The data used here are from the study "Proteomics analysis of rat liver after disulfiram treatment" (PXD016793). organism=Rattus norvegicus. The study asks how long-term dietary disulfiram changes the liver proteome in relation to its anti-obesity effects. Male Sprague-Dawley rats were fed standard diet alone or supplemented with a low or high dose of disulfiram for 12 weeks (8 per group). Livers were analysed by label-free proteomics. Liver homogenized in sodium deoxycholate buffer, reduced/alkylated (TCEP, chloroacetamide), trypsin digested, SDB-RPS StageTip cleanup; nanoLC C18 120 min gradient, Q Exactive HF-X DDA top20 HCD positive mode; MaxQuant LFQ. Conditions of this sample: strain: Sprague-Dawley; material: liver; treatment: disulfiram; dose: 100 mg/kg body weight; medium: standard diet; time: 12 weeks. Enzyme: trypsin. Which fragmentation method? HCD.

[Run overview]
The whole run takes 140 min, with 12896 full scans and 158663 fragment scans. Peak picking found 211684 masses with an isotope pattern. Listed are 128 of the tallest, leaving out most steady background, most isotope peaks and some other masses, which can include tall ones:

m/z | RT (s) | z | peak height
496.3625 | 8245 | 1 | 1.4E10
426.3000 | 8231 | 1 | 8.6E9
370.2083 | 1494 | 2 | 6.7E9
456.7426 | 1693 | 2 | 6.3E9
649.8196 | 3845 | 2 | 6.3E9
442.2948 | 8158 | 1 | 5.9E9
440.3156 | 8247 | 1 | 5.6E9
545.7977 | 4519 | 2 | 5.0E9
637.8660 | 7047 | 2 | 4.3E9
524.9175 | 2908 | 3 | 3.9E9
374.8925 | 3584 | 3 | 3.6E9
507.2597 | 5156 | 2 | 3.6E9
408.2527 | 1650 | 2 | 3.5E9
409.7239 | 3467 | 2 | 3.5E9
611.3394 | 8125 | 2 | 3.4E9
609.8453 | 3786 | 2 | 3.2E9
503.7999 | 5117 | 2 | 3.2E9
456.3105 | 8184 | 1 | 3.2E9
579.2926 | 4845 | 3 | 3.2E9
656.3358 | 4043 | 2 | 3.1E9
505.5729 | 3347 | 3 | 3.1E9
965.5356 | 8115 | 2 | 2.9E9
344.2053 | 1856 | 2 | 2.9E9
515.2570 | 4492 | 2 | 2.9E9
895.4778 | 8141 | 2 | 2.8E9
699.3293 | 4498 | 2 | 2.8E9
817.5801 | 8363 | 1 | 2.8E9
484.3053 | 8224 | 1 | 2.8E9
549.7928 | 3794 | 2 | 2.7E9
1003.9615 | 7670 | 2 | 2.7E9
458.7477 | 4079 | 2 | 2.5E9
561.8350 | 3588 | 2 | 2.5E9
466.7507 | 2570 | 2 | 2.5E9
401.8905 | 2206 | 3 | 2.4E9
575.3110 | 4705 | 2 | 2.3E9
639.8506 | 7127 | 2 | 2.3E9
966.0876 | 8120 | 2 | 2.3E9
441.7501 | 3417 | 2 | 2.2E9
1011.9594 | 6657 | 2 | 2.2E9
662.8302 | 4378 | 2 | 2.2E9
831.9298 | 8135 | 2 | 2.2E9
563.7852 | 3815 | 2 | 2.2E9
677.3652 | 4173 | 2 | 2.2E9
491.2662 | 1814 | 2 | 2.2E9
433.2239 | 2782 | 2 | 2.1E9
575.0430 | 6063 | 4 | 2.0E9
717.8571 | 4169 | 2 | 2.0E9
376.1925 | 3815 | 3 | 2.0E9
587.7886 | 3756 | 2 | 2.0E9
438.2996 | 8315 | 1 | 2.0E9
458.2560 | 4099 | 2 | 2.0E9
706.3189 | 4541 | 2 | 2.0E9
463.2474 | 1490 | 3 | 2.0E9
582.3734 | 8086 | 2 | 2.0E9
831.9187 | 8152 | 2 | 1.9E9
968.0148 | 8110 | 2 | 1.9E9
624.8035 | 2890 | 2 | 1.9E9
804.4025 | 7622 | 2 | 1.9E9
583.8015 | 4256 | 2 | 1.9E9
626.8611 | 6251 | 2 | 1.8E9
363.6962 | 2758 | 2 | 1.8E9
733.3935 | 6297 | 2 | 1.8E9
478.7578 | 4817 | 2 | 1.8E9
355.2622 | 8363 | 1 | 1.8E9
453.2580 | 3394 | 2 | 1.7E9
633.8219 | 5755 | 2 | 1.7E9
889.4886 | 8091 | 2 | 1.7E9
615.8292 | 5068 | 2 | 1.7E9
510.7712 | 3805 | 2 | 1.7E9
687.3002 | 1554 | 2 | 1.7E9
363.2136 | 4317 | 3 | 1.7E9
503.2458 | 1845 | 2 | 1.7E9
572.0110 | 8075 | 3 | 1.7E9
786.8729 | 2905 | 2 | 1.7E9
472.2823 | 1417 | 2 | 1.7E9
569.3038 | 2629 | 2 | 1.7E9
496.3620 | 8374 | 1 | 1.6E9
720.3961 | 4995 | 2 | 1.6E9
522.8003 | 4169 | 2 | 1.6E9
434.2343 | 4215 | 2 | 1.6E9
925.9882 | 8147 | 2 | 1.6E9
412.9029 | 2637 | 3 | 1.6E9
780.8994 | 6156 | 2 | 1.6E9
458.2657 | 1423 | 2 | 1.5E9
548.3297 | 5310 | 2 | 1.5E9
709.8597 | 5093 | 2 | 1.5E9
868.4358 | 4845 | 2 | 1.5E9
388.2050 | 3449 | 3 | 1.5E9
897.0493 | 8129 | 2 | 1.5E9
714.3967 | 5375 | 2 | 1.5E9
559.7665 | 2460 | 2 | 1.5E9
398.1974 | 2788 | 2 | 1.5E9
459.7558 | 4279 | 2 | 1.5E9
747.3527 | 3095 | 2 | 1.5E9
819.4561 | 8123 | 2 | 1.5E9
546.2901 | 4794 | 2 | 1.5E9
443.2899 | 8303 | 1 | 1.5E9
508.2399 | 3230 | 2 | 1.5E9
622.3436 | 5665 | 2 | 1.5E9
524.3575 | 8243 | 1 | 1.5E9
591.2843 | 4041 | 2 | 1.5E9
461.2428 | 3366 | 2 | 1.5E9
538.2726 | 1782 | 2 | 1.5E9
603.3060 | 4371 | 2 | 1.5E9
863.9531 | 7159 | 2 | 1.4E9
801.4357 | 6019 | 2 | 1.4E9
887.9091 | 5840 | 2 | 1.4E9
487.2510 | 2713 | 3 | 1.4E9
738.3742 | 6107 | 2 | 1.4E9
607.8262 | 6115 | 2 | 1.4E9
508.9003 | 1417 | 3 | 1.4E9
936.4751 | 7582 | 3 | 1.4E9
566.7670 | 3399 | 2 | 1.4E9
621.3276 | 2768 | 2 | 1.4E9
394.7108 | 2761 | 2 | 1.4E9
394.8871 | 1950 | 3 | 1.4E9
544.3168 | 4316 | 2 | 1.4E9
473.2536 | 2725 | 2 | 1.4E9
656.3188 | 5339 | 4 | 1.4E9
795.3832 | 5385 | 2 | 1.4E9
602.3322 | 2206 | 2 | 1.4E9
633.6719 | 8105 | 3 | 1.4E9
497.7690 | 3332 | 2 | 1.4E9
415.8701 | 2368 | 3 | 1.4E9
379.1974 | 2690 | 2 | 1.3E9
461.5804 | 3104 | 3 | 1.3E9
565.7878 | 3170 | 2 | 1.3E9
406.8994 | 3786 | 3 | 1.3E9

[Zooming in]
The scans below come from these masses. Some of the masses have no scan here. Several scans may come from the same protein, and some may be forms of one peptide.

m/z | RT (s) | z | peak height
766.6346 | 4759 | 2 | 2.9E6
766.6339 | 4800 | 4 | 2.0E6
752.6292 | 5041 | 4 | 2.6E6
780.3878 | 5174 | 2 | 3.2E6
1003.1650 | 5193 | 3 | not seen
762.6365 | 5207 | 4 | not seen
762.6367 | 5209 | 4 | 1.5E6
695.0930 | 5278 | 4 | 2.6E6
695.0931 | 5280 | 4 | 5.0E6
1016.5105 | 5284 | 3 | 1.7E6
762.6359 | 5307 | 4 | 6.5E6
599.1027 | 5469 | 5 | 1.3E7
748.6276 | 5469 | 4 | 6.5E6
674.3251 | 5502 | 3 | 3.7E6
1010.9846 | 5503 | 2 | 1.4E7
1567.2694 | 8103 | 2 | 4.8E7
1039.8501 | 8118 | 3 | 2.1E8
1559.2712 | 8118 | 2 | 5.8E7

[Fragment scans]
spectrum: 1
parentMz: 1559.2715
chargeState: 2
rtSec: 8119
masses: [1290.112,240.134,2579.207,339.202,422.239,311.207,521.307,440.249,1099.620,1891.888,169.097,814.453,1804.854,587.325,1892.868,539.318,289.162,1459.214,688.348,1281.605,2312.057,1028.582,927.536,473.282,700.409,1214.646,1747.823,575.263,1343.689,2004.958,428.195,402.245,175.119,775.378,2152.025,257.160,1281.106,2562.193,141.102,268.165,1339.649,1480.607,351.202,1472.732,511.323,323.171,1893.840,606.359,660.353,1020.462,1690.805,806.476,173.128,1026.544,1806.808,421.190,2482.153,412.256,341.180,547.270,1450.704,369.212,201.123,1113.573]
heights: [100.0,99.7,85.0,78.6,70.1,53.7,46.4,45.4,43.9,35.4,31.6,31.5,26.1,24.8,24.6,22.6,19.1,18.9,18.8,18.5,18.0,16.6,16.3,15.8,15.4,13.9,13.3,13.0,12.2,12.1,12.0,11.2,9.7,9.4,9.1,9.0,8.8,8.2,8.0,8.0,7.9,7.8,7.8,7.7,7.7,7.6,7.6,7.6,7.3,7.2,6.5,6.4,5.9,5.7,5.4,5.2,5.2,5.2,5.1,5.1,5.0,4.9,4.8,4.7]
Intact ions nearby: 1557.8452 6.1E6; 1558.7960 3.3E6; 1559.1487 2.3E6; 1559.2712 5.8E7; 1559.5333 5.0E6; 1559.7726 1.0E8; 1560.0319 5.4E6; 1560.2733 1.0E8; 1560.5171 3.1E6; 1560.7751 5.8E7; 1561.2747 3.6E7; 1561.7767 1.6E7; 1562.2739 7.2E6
Peak assignments:
141.102 internal PA-CO
169.097 internal PA
173.128 a2
175.119 y1
201.123 b2
240.134 internal PAA
268.165 internal VPA
289.162 y2
339.202 internal VPAA
351.202 b4-H2O
369.212 b4
402.245 y3
412.256 a5
421.190 internal IC[+57.0215]F
422.239 b5-H2O
428.195 internal PGIC[+57.0215]
440.249 b5
473.282 y4
511.323 a6
521.307 b6-H2O
539.318 b6
575.263 internal PGIC[+57.0215]F
587.325 y5
688.348 internal PGIC[+57.0215]FL
700.409 y6
806.476 b9
814.453 y7
927.536 y8
1028.582 y9
1099.620 y10
1113.573 b11
1214.646 y11
1281.106 y24-H2O^2
1281.605 y24-NH3^2
1290.112 y24^2
1339.649 y25^2
1343.689 y12
1450.704 y28-NH3^2
1459.214 y28^2
1472.732 y13
1690.805 y15
1747.823 y16
1804.854 y17
1891.888 y18
2004.958 y19
2152.025 y20
2312.057 y21
2482.153 y23
2562.193 y24-NH3
2579.207 y24
Interpretation: TVPAAVPGIC[+57.0215]FLSGGMSEEDATLNLNAINR
Estimated confidence: secure, 99%

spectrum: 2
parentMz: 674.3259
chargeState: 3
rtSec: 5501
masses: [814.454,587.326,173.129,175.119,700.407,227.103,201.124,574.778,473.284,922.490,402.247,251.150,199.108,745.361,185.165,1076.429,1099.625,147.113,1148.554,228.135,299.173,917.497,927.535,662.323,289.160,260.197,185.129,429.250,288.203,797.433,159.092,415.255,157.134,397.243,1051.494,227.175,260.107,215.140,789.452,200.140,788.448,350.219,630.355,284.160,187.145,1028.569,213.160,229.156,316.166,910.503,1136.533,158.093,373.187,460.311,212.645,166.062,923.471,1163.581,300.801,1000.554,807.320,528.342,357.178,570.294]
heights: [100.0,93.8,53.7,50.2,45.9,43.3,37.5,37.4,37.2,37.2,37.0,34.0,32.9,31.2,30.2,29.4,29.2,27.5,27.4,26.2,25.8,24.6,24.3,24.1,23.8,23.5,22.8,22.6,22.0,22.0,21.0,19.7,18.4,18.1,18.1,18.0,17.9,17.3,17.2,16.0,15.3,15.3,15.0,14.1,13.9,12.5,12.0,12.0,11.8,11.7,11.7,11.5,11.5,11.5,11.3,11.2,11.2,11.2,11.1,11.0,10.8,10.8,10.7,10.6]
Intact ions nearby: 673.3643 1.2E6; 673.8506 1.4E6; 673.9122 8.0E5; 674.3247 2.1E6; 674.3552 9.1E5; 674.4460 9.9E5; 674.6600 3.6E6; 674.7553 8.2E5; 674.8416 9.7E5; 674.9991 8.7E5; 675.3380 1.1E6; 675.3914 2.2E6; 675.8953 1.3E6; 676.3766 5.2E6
Compared with scan 1, the neutral mass is about 1096.57 Da lighter. The peaks in common include that scan's y2, y3, y4, y5, y6, y7, y8 and y10.
Peak assignments:
157.134 internal AI-CO
158.093 y1-NH3
173.129 a2
175.119 y1
185.129 internal AI
187.145 internal TL-CO
200.140 internal LN-CO
201.124 b2
215.140 internal TL
228.135 internal LN
289.160 y2
299.173 internal LNA
402.247 y3
473.284 y4
570.294 y5-NH3
587.326 y5
700.407 y6
797.433 y7-NH3
807.320 b8
814.454 y7
910.503 y8-NH3
927.535 y8
1076.429 b11-H2O
1099.625 y10
Interpretation: LSGGM[+15.9949]SEEDATLNLNAINR
Estimated confidence: secure, 99%

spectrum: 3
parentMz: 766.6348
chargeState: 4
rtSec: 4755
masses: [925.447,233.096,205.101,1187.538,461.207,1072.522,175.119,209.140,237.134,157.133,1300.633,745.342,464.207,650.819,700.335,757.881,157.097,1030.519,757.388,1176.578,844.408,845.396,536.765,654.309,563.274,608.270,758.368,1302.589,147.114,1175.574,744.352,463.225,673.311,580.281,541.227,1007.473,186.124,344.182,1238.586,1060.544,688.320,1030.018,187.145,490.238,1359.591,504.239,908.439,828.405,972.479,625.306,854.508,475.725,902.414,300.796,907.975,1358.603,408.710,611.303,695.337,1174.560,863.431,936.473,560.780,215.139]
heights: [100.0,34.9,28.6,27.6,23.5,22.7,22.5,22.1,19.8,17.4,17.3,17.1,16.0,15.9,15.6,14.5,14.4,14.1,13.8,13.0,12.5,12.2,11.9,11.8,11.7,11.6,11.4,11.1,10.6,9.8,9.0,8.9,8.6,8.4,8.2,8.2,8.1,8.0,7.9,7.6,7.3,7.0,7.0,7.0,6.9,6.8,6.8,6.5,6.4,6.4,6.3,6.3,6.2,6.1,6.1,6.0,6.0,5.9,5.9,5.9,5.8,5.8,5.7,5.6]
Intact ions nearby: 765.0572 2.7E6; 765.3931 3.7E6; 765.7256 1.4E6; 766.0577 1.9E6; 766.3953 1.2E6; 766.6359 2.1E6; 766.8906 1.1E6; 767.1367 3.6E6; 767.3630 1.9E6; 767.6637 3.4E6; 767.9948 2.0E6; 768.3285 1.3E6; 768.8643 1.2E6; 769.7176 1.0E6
Peak assignments:
147.114 y1
504.239 b8^2
560.780 b9^2
608.270 b5
625.306 b10^2
673.311 y6
695.337 b12-H2O^2
744.352 y7
745.342 b6
844.408 b7
845.396 y8
907.975 y17^2
972.479 y18^2
1007.473 b8
1060.544 b18^2
1187.538 y11-H2O
1302.589 y12
Interpretation: [+57.0215]-ALNDHHVYLEGTLLKPNM[+15.9949]VTAGHAC[+57.0215]TK
Estimated confidence: outside chance, 20%
Alternative assignments: ALNDH[+57.0215]HVYLEGTLLKPNM[+15.9949]VTAGHAC[+57.0215]TK [outside chance, 10%]; ALNDHH[+57.0215]VYLEGTLLKPNM[+15.9949]VTAGHAC[+57.0215]TK [outside chance, 5%]
The fragments leave the site open.

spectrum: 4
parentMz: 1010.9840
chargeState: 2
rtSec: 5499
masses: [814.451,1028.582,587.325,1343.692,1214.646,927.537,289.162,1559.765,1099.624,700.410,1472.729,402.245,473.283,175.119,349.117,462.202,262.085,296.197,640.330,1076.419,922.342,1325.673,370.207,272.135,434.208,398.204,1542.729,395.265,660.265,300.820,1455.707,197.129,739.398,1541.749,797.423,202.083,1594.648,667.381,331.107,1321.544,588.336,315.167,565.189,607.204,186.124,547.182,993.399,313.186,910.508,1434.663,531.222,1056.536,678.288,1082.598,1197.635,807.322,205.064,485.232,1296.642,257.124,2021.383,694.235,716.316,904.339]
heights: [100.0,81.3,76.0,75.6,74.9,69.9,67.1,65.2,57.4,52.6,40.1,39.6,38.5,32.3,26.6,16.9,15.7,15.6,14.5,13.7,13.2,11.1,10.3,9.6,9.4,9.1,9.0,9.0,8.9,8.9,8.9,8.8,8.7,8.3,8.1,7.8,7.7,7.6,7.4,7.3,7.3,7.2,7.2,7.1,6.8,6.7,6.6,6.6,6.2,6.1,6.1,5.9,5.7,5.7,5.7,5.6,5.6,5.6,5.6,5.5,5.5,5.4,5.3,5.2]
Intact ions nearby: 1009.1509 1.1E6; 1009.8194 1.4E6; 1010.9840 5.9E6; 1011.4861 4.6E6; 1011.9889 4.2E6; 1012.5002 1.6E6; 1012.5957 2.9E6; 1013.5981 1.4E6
Same neutral mass as scan 2, in a different charge state and at about the same time. Recurring here: scan 2's y2, y3, y4, y5, y6, y7, y8 and y10.
Peak assignments:
175.119 y1
202.083 internal SGG
205.064 internal GM[+15.9949]
262.085 internal GGM[+15.9949]
272.135 y2-NH3
289.162 y2
315.167 b4
349.117 internal SGGM[+15.9949]
398.204 b5-CH4SO
402.245 y3
434.208 a5
462.202 b5
473.283 y4
485.232 b6-CH4SO
531.222 b6-H2O
587.325 y5
660.265 b7-H2O
700.410 y6
797.423 y7-NH3
807.322 b8
814.451 y7
904.339 b9-H2O
910.508 y8-NH3
922.342 b9
927.537 y8
1028.582 y9
1076.419 b11-H2O
1082.598 y10-NH3
1099.624 y10
1197.635 y11-NH3
1214.646 y11
1321.544 b13
1325.673 y12-H2O
1343.692 y12
1455.707 y13-NH3
1472.729 y13
1541.749 y14-H2O
1542.729 y14-NH3
1559.765 y14
Interpretation: LSGGM[+15.9949]SEEDATLNLNAINR
Estimated confidence: secure, 99%

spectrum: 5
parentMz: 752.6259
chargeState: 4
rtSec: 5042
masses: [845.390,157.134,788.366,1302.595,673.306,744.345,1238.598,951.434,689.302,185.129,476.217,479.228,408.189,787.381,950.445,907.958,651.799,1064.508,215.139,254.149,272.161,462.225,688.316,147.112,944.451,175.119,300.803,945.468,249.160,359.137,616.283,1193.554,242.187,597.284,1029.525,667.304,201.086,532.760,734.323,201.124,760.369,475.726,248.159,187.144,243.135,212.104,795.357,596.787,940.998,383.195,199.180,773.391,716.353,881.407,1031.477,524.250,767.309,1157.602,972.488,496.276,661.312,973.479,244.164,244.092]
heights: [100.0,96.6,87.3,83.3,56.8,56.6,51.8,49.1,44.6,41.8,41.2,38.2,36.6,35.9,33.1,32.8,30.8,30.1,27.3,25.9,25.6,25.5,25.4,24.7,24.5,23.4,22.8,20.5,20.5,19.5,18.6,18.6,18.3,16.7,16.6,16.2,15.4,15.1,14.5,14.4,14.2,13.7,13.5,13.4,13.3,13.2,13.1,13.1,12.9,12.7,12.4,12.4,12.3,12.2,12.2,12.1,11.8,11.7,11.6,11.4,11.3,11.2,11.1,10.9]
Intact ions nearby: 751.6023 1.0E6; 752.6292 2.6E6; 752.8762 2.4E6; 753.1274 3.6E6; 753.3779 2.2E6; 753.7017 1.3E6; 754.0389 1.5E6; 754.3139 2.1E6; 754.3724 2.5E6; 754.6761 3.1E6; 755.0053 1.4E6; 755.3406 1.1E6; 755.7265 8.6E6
Peak assignments:
147.112 y1
157.134 a2
185.129 b2
187.144 internal TL-CO
201.124 internal VT
212.104 internal PN
215.139 internal TL
242.187 internal LK
243.135 internal LE
248.159 y2
272.161 a3
359.137 internal PNM[+15.9949]
408.189 y3
476.217 b8^2
479.228 y4
524.250 b9-NH3^2
532.760 b9^2
597.284 b10^2
616.283 y5
651.799 y12^2
667.304 b12-H2O^2
673.306 y6
689.302 b6
744.345 y7
760.369 a7
788.366 b7
845.390 y8
907.958 y17^2
944.451 y9
951.434 b8
972.488 y18^2
1064.508 b9
1193.554 b10
1238.598 y12-CH4SO
1302.595 y12
Interpretation: ALN[+0.9840]DHHVYLEGTLLKPNM[+15.9949]VTAGHAC[+57.0215]TK
Estimated confidence: favoured, 80%
Alternative assignments: ALN[+0.9840]DHHVYLEGTLLKP[+15.9949]NMVTAGHAC[+57.0215]TK [outside chance, 5%]
The fragments leave the site open.

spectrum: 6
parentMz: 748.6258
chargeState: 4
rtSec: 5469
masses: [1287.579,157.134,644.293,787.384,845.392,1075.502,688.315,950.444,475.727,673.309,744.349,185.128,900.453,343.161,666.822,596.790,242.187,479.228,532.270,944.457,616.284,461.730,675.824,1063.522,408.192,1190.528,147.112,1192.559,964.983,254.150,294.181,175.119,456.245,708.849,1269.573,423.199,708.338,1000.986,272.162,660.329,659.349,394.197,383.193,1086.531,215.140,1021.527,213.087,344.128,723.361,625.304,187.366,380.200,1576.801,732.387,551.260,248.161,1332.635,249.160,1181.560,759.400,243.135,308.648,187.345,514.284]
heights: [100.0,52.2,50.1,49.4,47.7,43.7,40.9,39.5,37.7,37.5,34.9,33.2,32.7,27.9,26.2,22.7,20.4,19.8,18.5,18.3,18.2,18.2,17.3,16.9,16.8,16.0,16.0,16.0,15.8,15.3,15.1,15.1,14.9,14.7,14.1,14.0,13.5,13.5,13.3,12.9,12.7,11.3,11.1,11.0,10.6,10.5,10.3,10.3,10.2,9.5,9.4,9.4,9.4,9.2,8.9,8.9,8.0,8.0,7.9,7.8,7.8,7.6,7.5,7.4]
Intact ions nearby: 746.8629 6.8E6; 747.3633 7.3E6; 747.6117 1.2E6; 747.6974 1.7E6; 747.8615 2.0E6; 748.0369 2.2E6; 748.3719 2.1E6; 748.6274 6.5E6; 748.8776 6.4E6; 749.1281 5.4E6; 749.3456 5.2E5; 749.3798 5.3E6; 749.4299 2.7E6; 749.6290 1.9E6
Peak assignments:
147.112 y1
157.134 a2
185.128 b2
213.087 internal PN[+0.9840]
215.140 internal TL
242.187 internal LK
243.135 internal LE
248.161 y2
254.150 internal GTL-H2O
272.162 internal GTL
308.648 y5^2
343.161 internal LND
344.128 internal PN[+0.9840]M
394.197 b7^2
408.192 y3
423.199 y8^2
475.727 b8^2
479.228 y4
532.270 b9^2
551.260 b5
596.790 b10^2
616.284 y5
625.304 b11^2
644.293 y12^2
666.822 b12-H2O^2
673.309 y6
675.824 b12^2
688.315 b6
708.338 y13^2
723.361 b13-H2O^2
744.349 y7
787.384 b7
845.392 y8
900.453 y17^2
944.457 y9
950.444 b8
964.983 y18^2
1021.527 y19^2
1063.522 b9
1075.502 y10
1190.528 y11
1192.559 b10
1269.573 y12-H2O
1287.579 y12
1332.635 b12-H2O
1576.801 b14
Interpretation: ALNDHHVYLEGTLLKPN[+0.9840]MVTAGHAC[+57.0215]TK
Estimated confidence: secure, 99%

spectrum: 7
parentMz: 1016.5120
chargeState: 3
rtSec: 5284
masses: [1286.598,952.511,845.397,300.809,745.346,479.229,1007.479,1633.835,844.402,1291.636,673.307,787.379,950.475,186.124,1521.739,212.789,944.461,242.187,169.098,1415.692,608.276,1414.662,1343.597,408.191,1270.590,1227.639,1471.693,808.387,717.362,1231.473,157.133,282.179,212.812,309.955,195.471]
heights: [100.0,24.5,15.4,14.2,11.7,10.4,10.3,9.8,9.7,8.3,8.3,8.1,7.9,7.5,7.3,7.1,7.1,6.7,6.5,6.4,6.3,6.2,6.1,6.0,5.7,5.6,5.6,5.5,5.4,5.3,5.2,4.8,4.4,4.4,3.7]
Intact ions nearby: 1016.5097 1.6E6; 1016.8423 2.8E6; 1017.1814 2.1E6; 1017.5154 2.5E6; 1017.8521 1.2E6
Peak assignments:
242.187 internal LK
408.191 y3
479.229 y4
608.276 b5
673.307 y6
745.346 b6
844.402 b7
845.397 y8
944.461 y9
1007.479 b8
1286.598 y12
1633.835 b14
Interpretation: [+57.0215]-ALNDHHVYLEGTLLKPNMVTAGHAC[+57.0215]TK
Estimated confidence: outside chance, 25%
Alternative assignments: ALNDH[+57.0215]HVYLEGTLLKPNMVTAGHAC[+57.0215]TK [outside chance, 10%]
The fragments leave the site open.

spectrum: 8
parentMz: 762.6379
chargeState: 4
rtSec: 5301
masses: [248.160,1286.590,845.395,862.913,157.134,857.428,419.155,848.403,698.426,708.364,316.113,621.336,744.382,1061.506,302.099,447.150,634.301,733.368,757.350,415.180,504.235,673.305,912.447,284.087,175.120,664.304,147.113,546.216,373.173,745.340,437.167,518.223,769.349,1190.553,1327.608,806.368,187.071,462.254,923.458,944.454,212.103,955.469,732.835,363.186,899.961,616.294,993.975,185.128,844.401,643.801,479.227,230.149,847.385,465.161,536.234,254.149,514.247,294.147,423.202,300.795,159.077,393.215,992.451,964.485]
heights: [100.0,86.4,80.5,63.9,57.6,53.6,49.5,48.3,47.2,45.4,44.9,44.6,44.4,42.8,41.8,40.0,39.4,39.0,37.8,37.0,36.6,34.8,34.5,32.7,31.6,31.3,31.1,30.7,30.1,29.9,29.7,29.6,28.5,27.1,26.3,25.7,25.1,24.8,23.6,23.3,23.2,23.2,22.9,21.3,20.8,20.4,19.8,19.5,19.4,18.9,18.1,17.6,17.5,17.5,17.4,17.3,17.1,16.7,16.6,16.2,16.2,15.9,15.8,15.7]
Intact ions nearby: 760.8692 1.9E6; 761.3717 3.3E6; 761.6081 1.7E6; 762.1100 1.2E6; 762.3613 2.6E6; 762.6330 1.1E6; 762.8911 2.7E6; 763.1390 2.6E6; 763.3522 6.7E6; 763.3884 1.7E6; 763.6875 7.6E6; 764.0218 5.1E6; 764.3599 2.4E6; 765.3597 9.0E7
Peak assignments:
147.113 y1
157.134 a2
185.128 b2
230.149 y2-H2O
248.160 y2
373.173 b6^2
423.202 y8^2
479.227 y4
504.235 b8^2
616.294 y5
643.801 y12^2
673.305 y6
745.340 b6
844.401 b7
845.395 y8
899.961 y17^2
944.454 y9
955.469 y18-H2O^2
964.485 y18^2
1286.590 y12
Interpretation: ALNDHH[+57.0215]VYLEGTLLKPNMVTAGHAC[+57.0215]TK
Estimated confidence: outside chance, 35%
Alternative assignments: ALNDH[+57.0215]HVYLEGTLLKPNMVTAGHAC[+57.0215]TK [outside chance, 35%]
The fragments leave the site open.

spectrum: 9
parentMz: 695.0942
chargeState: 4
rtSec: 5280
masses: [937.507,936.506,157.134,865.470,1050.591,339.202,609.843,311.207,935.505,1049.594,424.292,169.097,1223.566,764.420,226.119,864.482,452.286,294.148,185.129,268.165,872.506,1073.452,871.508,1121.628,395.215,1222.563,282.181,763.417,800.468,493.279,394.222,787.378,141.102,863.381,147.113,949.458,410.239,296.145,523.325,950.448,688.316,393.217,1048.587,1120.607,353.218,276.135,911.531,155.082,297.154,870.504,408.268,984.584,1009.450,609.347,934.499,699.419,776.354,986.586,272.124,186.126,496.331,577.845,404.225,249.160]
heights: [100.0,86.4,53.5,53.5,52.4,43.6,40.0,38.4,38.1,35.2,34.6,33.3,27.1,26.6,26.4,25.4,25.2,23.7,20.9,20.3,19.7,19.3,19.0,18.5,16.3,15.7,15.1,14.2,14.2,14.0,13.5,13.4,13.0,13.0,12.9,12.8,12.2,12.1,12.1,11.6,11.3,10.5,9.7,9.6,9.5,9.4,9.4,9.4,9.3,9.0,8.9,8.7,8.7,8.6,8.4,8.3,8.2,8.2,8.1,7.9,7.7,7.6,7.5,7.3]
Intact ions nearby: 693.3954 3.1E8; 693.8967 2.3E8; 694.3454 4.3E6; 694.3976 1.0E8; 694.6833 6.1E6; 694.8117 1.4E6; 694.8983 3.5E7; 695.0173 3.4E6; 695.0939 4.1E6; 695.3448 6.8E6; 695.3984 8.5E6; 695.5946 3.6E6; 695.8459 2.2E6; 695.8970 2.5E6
Against scan 6, the neutral mass is about 214.13 Da lighter. Shared peaks include scan 6's b2, b6, b7 and b8. Shifted by that mass: scan 6's y12 to 1073.452 (y10 here).
Peak assignments:
157.134 a2
185.129 b2
276.135 b5^2
688.316 b6
787.378 b7
950.448 b8
1009.450 y10-CH4SO
1073.452 y10
Interpretation: ALNDHHVYLEGTLLKPNM[+15.9949]VTAGHAC[+57.0215]
Estimated confidence: uncertain, 55%

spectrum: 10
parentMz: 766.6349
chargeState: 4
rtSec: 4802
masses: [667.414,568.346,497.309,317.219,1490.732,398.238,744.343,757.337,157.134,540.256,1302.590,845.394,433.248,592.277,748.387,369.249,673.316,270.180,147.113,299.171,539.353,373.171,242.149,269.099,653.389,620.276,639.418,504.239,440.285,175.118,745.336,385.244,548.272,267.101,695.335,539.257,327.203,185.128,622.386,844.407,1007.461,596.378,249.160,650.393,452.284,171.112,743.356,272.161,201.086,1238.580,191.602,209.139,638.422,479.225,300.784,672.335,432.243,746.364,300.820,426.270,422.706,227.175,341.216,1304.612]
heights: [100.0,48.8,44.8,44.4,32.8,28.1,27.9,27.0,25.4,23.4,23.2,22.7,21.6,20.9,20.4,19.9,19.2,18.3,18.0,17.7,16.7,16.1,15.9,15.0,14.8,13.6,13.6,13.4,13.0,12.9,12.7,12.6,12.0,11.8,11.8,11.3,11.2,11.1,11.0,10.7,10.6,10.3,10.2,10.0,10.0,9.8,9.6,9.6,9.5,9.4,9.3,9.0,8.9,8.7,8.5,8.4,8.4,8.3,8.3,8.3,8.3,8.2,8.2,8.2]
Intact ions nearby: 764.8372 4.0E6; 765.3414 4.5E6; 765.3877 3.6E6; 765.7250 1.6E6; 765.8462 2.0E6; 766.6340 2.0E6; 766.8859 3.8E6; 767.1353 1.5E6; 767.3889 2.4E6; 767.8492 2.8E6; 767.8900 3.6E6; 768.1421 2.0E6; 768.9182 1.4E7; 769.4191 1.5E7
Peak assignments:
147.113 y1
157.134 a2
185.128 b2
272.161 internal GTL
299.171 b3
373.171 b6^2
385.244 internal GTLL
422.706 b7^2
479.225 y4
504.239 b8^2
673.316 y6
695.335 b12-H2O^2
744.343 y7
745.336 b6
844.407 b7
845.394 y8
1007.461 b8
1302.590 y12
Interpretation: ALNDH[+57.0215]HVYLEGTLLKPNM[+15.9949]VTAGHAC[+57.0215]TK
Estimated confidence: outside chance, 15%
Alternative assignments: ALNDHH[+57.0215]VYLEGTLLKPNM[+15.9949]VTAGHAC[+57.0215]TK [outside chance, 15%]; [+57.0215]-ALNDHHVYLEGTLLKPNM[+15.9949]VTAGHAC[+57.0215]TK [outside chance, 5%]
The fragments leave the site open.

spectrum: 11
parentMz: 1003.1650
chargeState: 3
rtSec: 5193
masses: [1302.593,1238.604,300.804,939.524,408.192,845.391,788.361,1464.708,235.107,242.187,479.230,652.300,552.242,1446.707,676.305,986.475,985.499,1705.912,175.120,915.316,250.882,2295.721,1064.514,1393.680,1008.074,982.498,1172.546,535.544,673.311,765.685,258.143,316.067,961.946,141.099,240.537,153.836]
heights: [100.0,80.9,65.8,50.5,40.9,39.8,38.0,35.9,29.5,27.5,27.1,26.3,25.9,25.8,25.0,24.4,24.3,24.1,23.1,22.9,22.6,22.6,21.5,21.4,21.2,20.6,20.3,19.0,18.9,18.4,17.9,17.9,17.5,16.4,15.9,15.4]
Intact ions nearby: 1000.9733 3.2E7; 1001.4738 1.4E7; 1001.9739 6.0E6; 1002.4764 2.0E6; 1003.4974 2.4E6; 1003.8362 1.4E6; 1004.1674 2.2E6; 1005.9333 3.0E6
Relative to scan 6, this peptide measures about 16.00 Da heavier. Recurring here: that scan's y3, y4, y6 and y8.
Peak assignments:
408.192 y3
479.230 y4
552.242 b5
673.311 y6
788.361 b7
845.391 y8
1064.514 b9
1302.593 y12
1446.707 b13-H2O
1464.708 b13
1705.912 b15
Interpretation: ALN[+0.9840]DHHVYLEGTLLKPNM[+15.9949]VTAGHAC[+57.0215]TK
Estimated confidence: favoured, 75%
Alternative assignments: ALN[+0.9840]DHHVYLEGTLLKP[+15.9949]NMVTAGHAC[+57.0215]TK [outside chance, 5%]
The fragments leave the site open.

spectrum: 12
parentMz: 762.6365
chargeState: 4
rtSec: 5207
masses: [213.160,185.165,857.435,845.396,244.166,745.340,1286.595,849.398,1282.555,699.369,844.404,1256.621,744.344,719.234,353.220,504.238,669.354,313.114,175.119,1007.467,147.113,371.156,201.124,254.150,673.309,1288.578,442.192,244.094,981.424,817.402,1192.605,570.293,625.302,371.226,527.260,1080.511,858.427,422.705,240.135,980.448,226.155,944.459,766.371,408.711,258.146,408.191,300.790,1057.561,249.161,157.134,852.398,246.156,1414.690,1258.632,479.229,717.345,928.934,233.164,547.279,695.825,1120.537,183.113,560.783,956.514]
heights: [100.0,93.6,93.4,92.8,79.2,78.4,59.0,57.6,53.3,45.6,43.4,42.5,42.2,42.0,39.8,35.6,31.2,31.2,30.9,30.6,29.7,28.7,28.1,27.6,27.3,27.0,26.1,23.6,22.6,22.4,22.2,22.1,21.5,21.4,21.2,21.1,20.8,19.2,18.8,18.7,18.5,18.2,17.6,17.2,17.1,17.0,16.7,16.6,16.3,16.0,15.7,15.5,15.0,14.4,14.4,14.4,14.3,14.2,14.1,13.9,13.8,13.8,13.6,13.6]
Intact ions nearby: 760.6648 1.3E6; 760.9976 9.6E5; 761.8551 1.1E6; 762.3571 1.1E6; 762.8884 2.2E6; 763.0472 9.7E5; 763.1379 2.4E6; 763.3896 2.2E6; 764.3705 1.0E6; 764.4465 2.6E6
Peak assignments:
147.113 y1
408.191 y3
422.705 b7^2
479.229 y4
504.238 b8^2
560.783 b9^2
625.302 b10^2
673.309 y6
695.825 b12-NH3^2
717.345 a6
744.344 y7
745.340 b6
844.404 b7
845.396 y8
944.459 y9
1007.467 b8
1286.595 y12
1414.690 y13
Interpretation: [+57.0215]-ALNDHHVYLEGTLLKPNMVTAGHAC[+57.0215]TK
Estimated confidence: outside chance, 35%
Alternative assignments: ALNDHH[+57.0215]VYLEGTLLKPNMVTAGHAC[+57.0215]TK [outside chance, 20%]; ALNDH[+57.0215]HVYLEGTLLKPNMVTAGHAC[+57.0215]TK [outside chance, 20%]
The fragments leave the site open.

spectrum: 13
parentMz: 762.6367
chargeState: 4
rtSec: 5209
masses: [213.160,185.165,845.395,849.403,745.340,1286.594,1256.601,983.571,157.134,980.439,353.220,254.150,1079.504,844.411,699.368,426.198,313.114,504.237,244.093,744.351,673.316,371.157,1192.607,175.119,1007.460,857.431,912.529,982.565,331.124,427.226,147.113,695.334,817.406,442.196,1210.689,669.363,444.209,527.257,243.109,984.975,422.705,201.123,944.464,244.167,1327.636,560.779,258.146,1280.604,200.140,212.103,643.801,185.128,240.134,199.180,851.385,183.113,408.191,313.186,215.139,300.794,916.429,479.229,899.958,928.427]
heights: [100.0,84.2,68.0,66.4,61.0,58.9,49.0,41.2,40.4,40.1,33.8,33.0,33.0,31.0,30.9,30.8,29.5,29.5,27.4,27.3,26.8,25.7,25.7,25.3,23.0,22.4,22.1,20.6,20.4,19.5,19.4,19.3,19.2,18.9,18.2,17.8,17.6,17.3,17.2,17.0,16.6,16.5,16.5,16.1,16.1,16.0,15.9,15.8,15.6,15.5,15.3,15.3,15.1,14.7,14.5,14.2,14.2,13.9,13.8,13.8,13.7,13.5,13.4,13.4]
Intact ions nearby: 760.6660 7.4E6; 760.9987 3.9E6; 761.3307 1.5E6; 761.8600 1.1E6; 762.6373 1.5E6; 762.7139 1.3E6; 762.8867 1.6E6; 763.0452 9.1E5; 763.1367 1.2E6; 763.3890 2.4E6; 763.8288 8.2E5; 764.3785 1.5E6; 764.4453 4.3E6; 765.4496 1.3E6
Peak assignments:
147.113 y1
157.134 a2
185.128 b2
408.191 y3
422.705 b7^2
479.229 y4
504.237 b8^2
560.779 b9^2
643.801 y12^2
673.316 y6
695.334 b12-H2O^2
744.351 y7
745.340 b6
817.406 b14^2
844.411 b7
845.395 y8
899.958 y17^2
944.464 y9
1007.460 b8
1286.594 y12
Interpretation: ALNDHH[+57.0215]VYLEGTLLKPNMVTAGHAC[+57.0215]TK
Estimated confidence: outside chance, 35%
Alternative assignments: ALNDH[+57.0215]HVYLEGTLLKPNMVTAGHAC[+57.0215]TK [outside chance, 35%]
The fragments leave the site open.

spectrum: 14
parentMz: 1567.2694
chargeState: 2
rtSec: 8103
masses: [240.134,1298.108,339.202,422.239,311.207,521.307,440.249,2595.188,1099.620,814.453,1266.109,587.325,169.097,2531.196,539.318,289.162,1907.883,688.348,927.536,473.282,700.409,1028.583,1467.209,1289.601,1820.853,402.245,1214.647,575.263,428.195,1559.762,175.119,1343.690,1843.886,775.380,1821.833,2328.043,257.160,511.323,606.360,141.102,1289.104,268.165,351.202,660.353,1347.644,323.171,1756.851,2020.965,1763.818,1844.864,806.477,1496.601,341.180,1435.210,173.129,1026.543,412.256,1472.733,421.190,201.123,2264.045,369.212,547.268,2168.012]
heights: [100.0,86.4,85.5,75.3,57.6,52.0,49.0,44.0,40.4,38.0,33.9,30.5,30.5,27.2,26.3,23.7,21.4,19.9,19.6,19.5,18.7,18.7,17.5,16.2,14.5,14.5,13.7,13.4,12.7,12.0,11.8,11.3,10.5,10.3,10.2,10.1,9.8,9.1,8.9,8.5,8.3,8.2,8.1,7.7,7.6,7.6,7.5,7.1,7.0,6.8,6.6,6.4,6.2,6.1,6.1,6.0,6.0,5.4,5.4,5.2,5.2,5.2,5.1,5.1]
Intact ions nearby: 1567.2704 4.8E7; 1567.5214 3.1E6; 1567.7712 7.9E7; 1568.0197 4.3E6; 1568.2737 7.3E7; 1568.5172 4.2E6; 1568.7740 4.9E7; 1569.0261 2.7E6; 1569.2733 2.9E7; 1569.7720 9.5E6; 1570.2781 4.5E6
Against scan 1, this peptide measures about 16.00 Da heavier. Recurring here: scan 1's y6, y7, y8, y9, y10, y11, y12 and y13. Shifted by that mass: that scan's y16 to 1763.818, y17 to 1820.853, y18 to 1907.883, y19 to 2020.965, y20 to 2168.012.
Peak assignments:
141.102 internal PA-CO
169.097 internal PA
173.129 a2
175.119 y1
201.123 b2
240.134 internal PAA
268.165 internal VPA
289.162 y2
339.202 internal VPAA
351.202 b4-H2O
369.212 b4
402.245 y3
412.256 a5
421.190 internal IC[+57.0215]F
422.239 b5-H2O
428.195 internal PGIC[+57.0215]
440.249 b5
473.282 y4
511.323 a6
521.307 b6-H2O
539.318 b6
575.263 internal PGIC[+57.0215]F
587.325 y5
688.348 internal PGIC[+57.0215]FL
700.409 y6
806.477 b9
814.453 y7
927.536 y8
1028.583 y9
1099.620 y10
1214.647 y11
1266.109 y24-CH4SO^2
1289.104 y24-H2O^2
1289.601 y24-NH3^2
1298.108 y24^2
1343.690 y12
1347.644 y25^2
1435.210 y28-CH4SO^2
1467.209 y28^2
1472.733 y13
1559.762 y14
1756.851 y17-CH4SO
1763.818 y16
1820.853 y17
1843.886 y18-CH4SO
1907.883 y18
2020.965 y19
2168.012 y20
2264.045 y21-CH4SO
2328.043 y21
Interpretation: TVPAAVPGIC[+57.0215]FLSGGM[+15.9949]SEEDATLNLNAINR
Estimated confidence: secure, 99%

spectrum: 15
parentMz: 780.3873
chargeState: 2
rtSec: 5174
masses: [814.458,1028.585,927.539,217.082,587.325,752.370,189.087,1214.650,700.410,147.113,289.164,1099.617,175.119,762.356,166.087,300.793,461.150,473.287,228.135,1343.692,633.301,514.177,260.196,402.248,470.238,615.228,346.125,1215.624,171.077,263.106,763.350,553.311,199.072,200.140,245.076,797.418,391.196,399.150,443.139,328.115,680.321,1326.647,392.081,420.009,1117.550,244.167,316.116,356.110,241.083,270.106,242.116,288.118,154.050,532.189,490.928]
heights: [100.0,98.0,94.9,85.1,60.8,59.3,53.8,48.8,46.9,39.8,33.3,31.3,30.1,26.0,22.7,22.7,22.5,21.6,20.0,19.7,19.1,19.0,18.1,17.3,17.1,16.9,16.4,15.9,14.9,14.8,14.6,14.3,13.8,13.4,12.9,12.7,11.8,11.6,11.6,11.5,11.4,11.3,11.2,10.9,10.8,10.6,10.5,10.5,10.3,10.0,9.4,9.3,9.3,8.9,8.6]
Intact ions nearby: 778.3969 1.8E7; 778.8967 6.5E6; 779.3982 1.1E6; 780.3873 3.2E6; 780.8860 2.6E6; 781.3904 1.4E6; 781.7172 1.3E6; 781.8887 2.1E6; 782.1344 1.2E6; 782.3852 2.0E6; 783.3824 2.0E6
Against scan 1, the neutral mass is about 1557.77 Da lighter. Recurring here: scan 1's y5, y6, y7, y8, y9, y10, y11 and y12.
Peak assignments:
175.119 y1
189.087 a2
199.072 b2-H2O
200.140 internal LN-CO
217.082 b2
228.135 internal LN
245.076 internal ED
270.106 internal DAT-H2O
288.118 internal DAT
289.164 y2
316.116 internal EDA
328.115 b3-H2O
346.125 b3
402.248 y3
443.139 b4-H2O
461.150 b4
473.287 y4
514.177 b5-H2O
532.189 b5
587.325 y5
615.228 b6-H2O
700.410 y6
814.458 y7
927.539 y8
1028.585 y9
1099.617 y10
1214.650 y11
1343.692 y12
Interpretation: SEEDATLNLNAINR
Estimated confidence: secure, 99%

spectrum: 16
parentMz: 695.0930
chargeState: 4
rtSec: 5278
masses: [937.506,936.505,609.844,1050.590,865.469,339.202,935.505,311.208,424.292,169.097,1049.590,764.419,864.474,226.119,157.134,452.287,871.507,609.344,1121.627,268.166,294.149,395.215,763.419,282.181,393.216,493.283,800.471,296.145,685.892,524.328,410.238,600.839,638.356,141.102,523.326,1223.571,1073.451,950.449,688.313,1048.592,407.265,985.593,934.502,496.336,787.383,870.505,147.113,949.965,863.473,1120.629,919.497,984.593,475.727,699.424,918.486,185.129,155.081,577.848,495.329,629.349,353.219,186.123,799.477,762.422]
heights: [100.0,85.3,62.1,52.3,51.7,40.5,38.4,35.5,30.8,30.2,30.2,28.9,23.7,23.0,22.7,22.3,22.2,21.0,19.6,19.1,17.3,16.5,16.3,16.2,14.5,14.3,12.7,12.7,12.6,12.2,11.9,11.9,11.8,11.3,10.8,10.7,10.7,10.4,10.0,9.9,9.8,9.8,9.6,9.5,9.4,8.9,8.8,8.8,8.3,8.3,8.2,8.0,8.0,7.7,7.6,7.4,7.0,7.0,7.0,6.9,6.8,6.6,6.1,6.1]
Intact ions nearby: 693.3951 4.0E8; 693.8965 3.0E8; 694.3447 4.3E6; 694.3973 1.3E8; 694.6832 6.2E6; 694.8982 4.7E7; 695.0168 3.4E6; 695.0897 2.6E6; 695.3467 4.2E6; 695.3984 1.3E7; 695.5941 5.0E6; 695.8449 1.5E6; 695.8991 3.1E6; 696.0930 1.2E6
Peak assignments:
157.134 a2
185.129 b2
475.727 b8^2
688.313 b6
787.383 b7
950.449 b8
1073.451 y10
Interpretation: ALNDHHVYLEGTLLKPNM[+15.9949]VTAGHAC[+57.0215]
Estimated confidence: uncertain, 40%

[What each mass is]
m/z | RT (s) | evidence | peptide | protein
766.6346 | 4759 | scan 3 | [+57.0215]-ALNDHHVYLEGTLLKPNM[+15.9949]VTAGHAC[+57.0215]TK (only a guess) | a variant or close relative of Aldob, if the peptide is right
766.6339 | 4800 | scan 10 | ALNDH[+57.0215]HVYLEGTLLKPNM[+15.9949]VTAGHAC[+57.0215]TK (only a guess) | a variant or close relative of Aldob, if the peptide is right
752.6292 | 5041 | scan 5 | ALN[+0.9840]DHHVYLEGTLLKPNM[+15.9949]VTAGHAC[+57.0215]TK (site uncertain) | a variant or close relative of Aldob
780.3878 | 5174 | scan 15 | SEEDATLNLNAINR | a variant or close relative of Aldob
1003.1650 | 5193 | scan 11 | ALN[+0.9840]DHHVYLEGTLLKPNM[+15.9949]VTAGHAC[+57.0215]TK (uncertain) | a variant or close relative of Aldob, if the peptide is right
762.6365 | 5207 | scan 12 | [+57.0215]-ALNDHHVYLEGTLLKPNMVTAGHAC[+57.0215]TK (only a guess) | a variant or close relative of Aldob, if the peptide is right
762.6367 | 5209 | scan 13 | ALNDHH[+57.0215]VYLEGTLLKPNMVTAGHAC[+57.0215]TK (only a guess) | a variant or close relative of Aldob, if the peptide is right
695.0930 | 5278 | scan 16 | ALNDHHVYLEGTLLKPNM[+15.9949]VTAGHAC[+57.0215] (only a guess) | a variant or close relative of Aldob, if the peptide is right
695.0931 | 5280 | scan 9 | ALNDHHVYLEGTLLKPNM[+15.9949]VTAGHAC[+57.0215] (uncertain) | a variant or close relative of Aldob, if the peptide is right
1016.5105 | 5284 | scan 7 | [+57.0215]-ALNDHHVYLEGTLLKPNMVTAGHAC[+57.0215]TK (only a guess) | a variant or close relative of Aldob, if the peptide is right
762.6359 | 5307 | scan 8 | ALNDHH[+57.0215]VYLEGTLLKPNMVTAGHAC[+57.0215]TK (only a guess) | a variant or close relative of Aldob, if the peptide is right
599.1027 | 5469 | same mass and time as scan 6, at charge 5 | ALNDHHVYLEGTLLKPN[+0.9840]MVTAGHAC[+57.0215]TK | a variant or close relative of Aldob
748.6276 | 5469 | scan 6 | ALNDHHVYLEGTLLKPN[+0.9840]MVTAGHAC[+57.0215]TK | a variant or close relative of Aldob
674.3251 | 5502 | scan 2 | LSGGM[+15.9949]SEEDATLNLNAINR | a variant or close relative of Aldob
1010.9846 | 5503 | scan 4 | LSGGM[+15.9949]SEEDATLNLNAINR | a variant or close relative of Aldob
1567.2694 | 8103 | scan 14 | TVPAAVPGIC[+57.0215]FLSGGM[+15.9949]SEEDATLNLNAINR | a variant or close relative of Aldob
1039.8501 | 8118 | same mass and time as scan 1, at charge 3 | TVPAAVPGIC[+57.0215]FLSGGMSEEDATLNLNAINR | a variant or close relative of Aldob
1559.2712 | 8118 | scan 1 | TVPAAVPGIC[+57.0215]FLSGGMSEEDATLNLNAINR | a variant or close relative of Aldob

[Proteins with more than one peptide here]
- Scans 1, 2, 4, 5, 6, 14 and 15: 4 peptides of Fructose-bisphosphate aldolase B (Aldob, P00884) or of its close relatives. Scans 3, 7, 8, 9, 10, 11, 12, 13 and 16 may belong here too.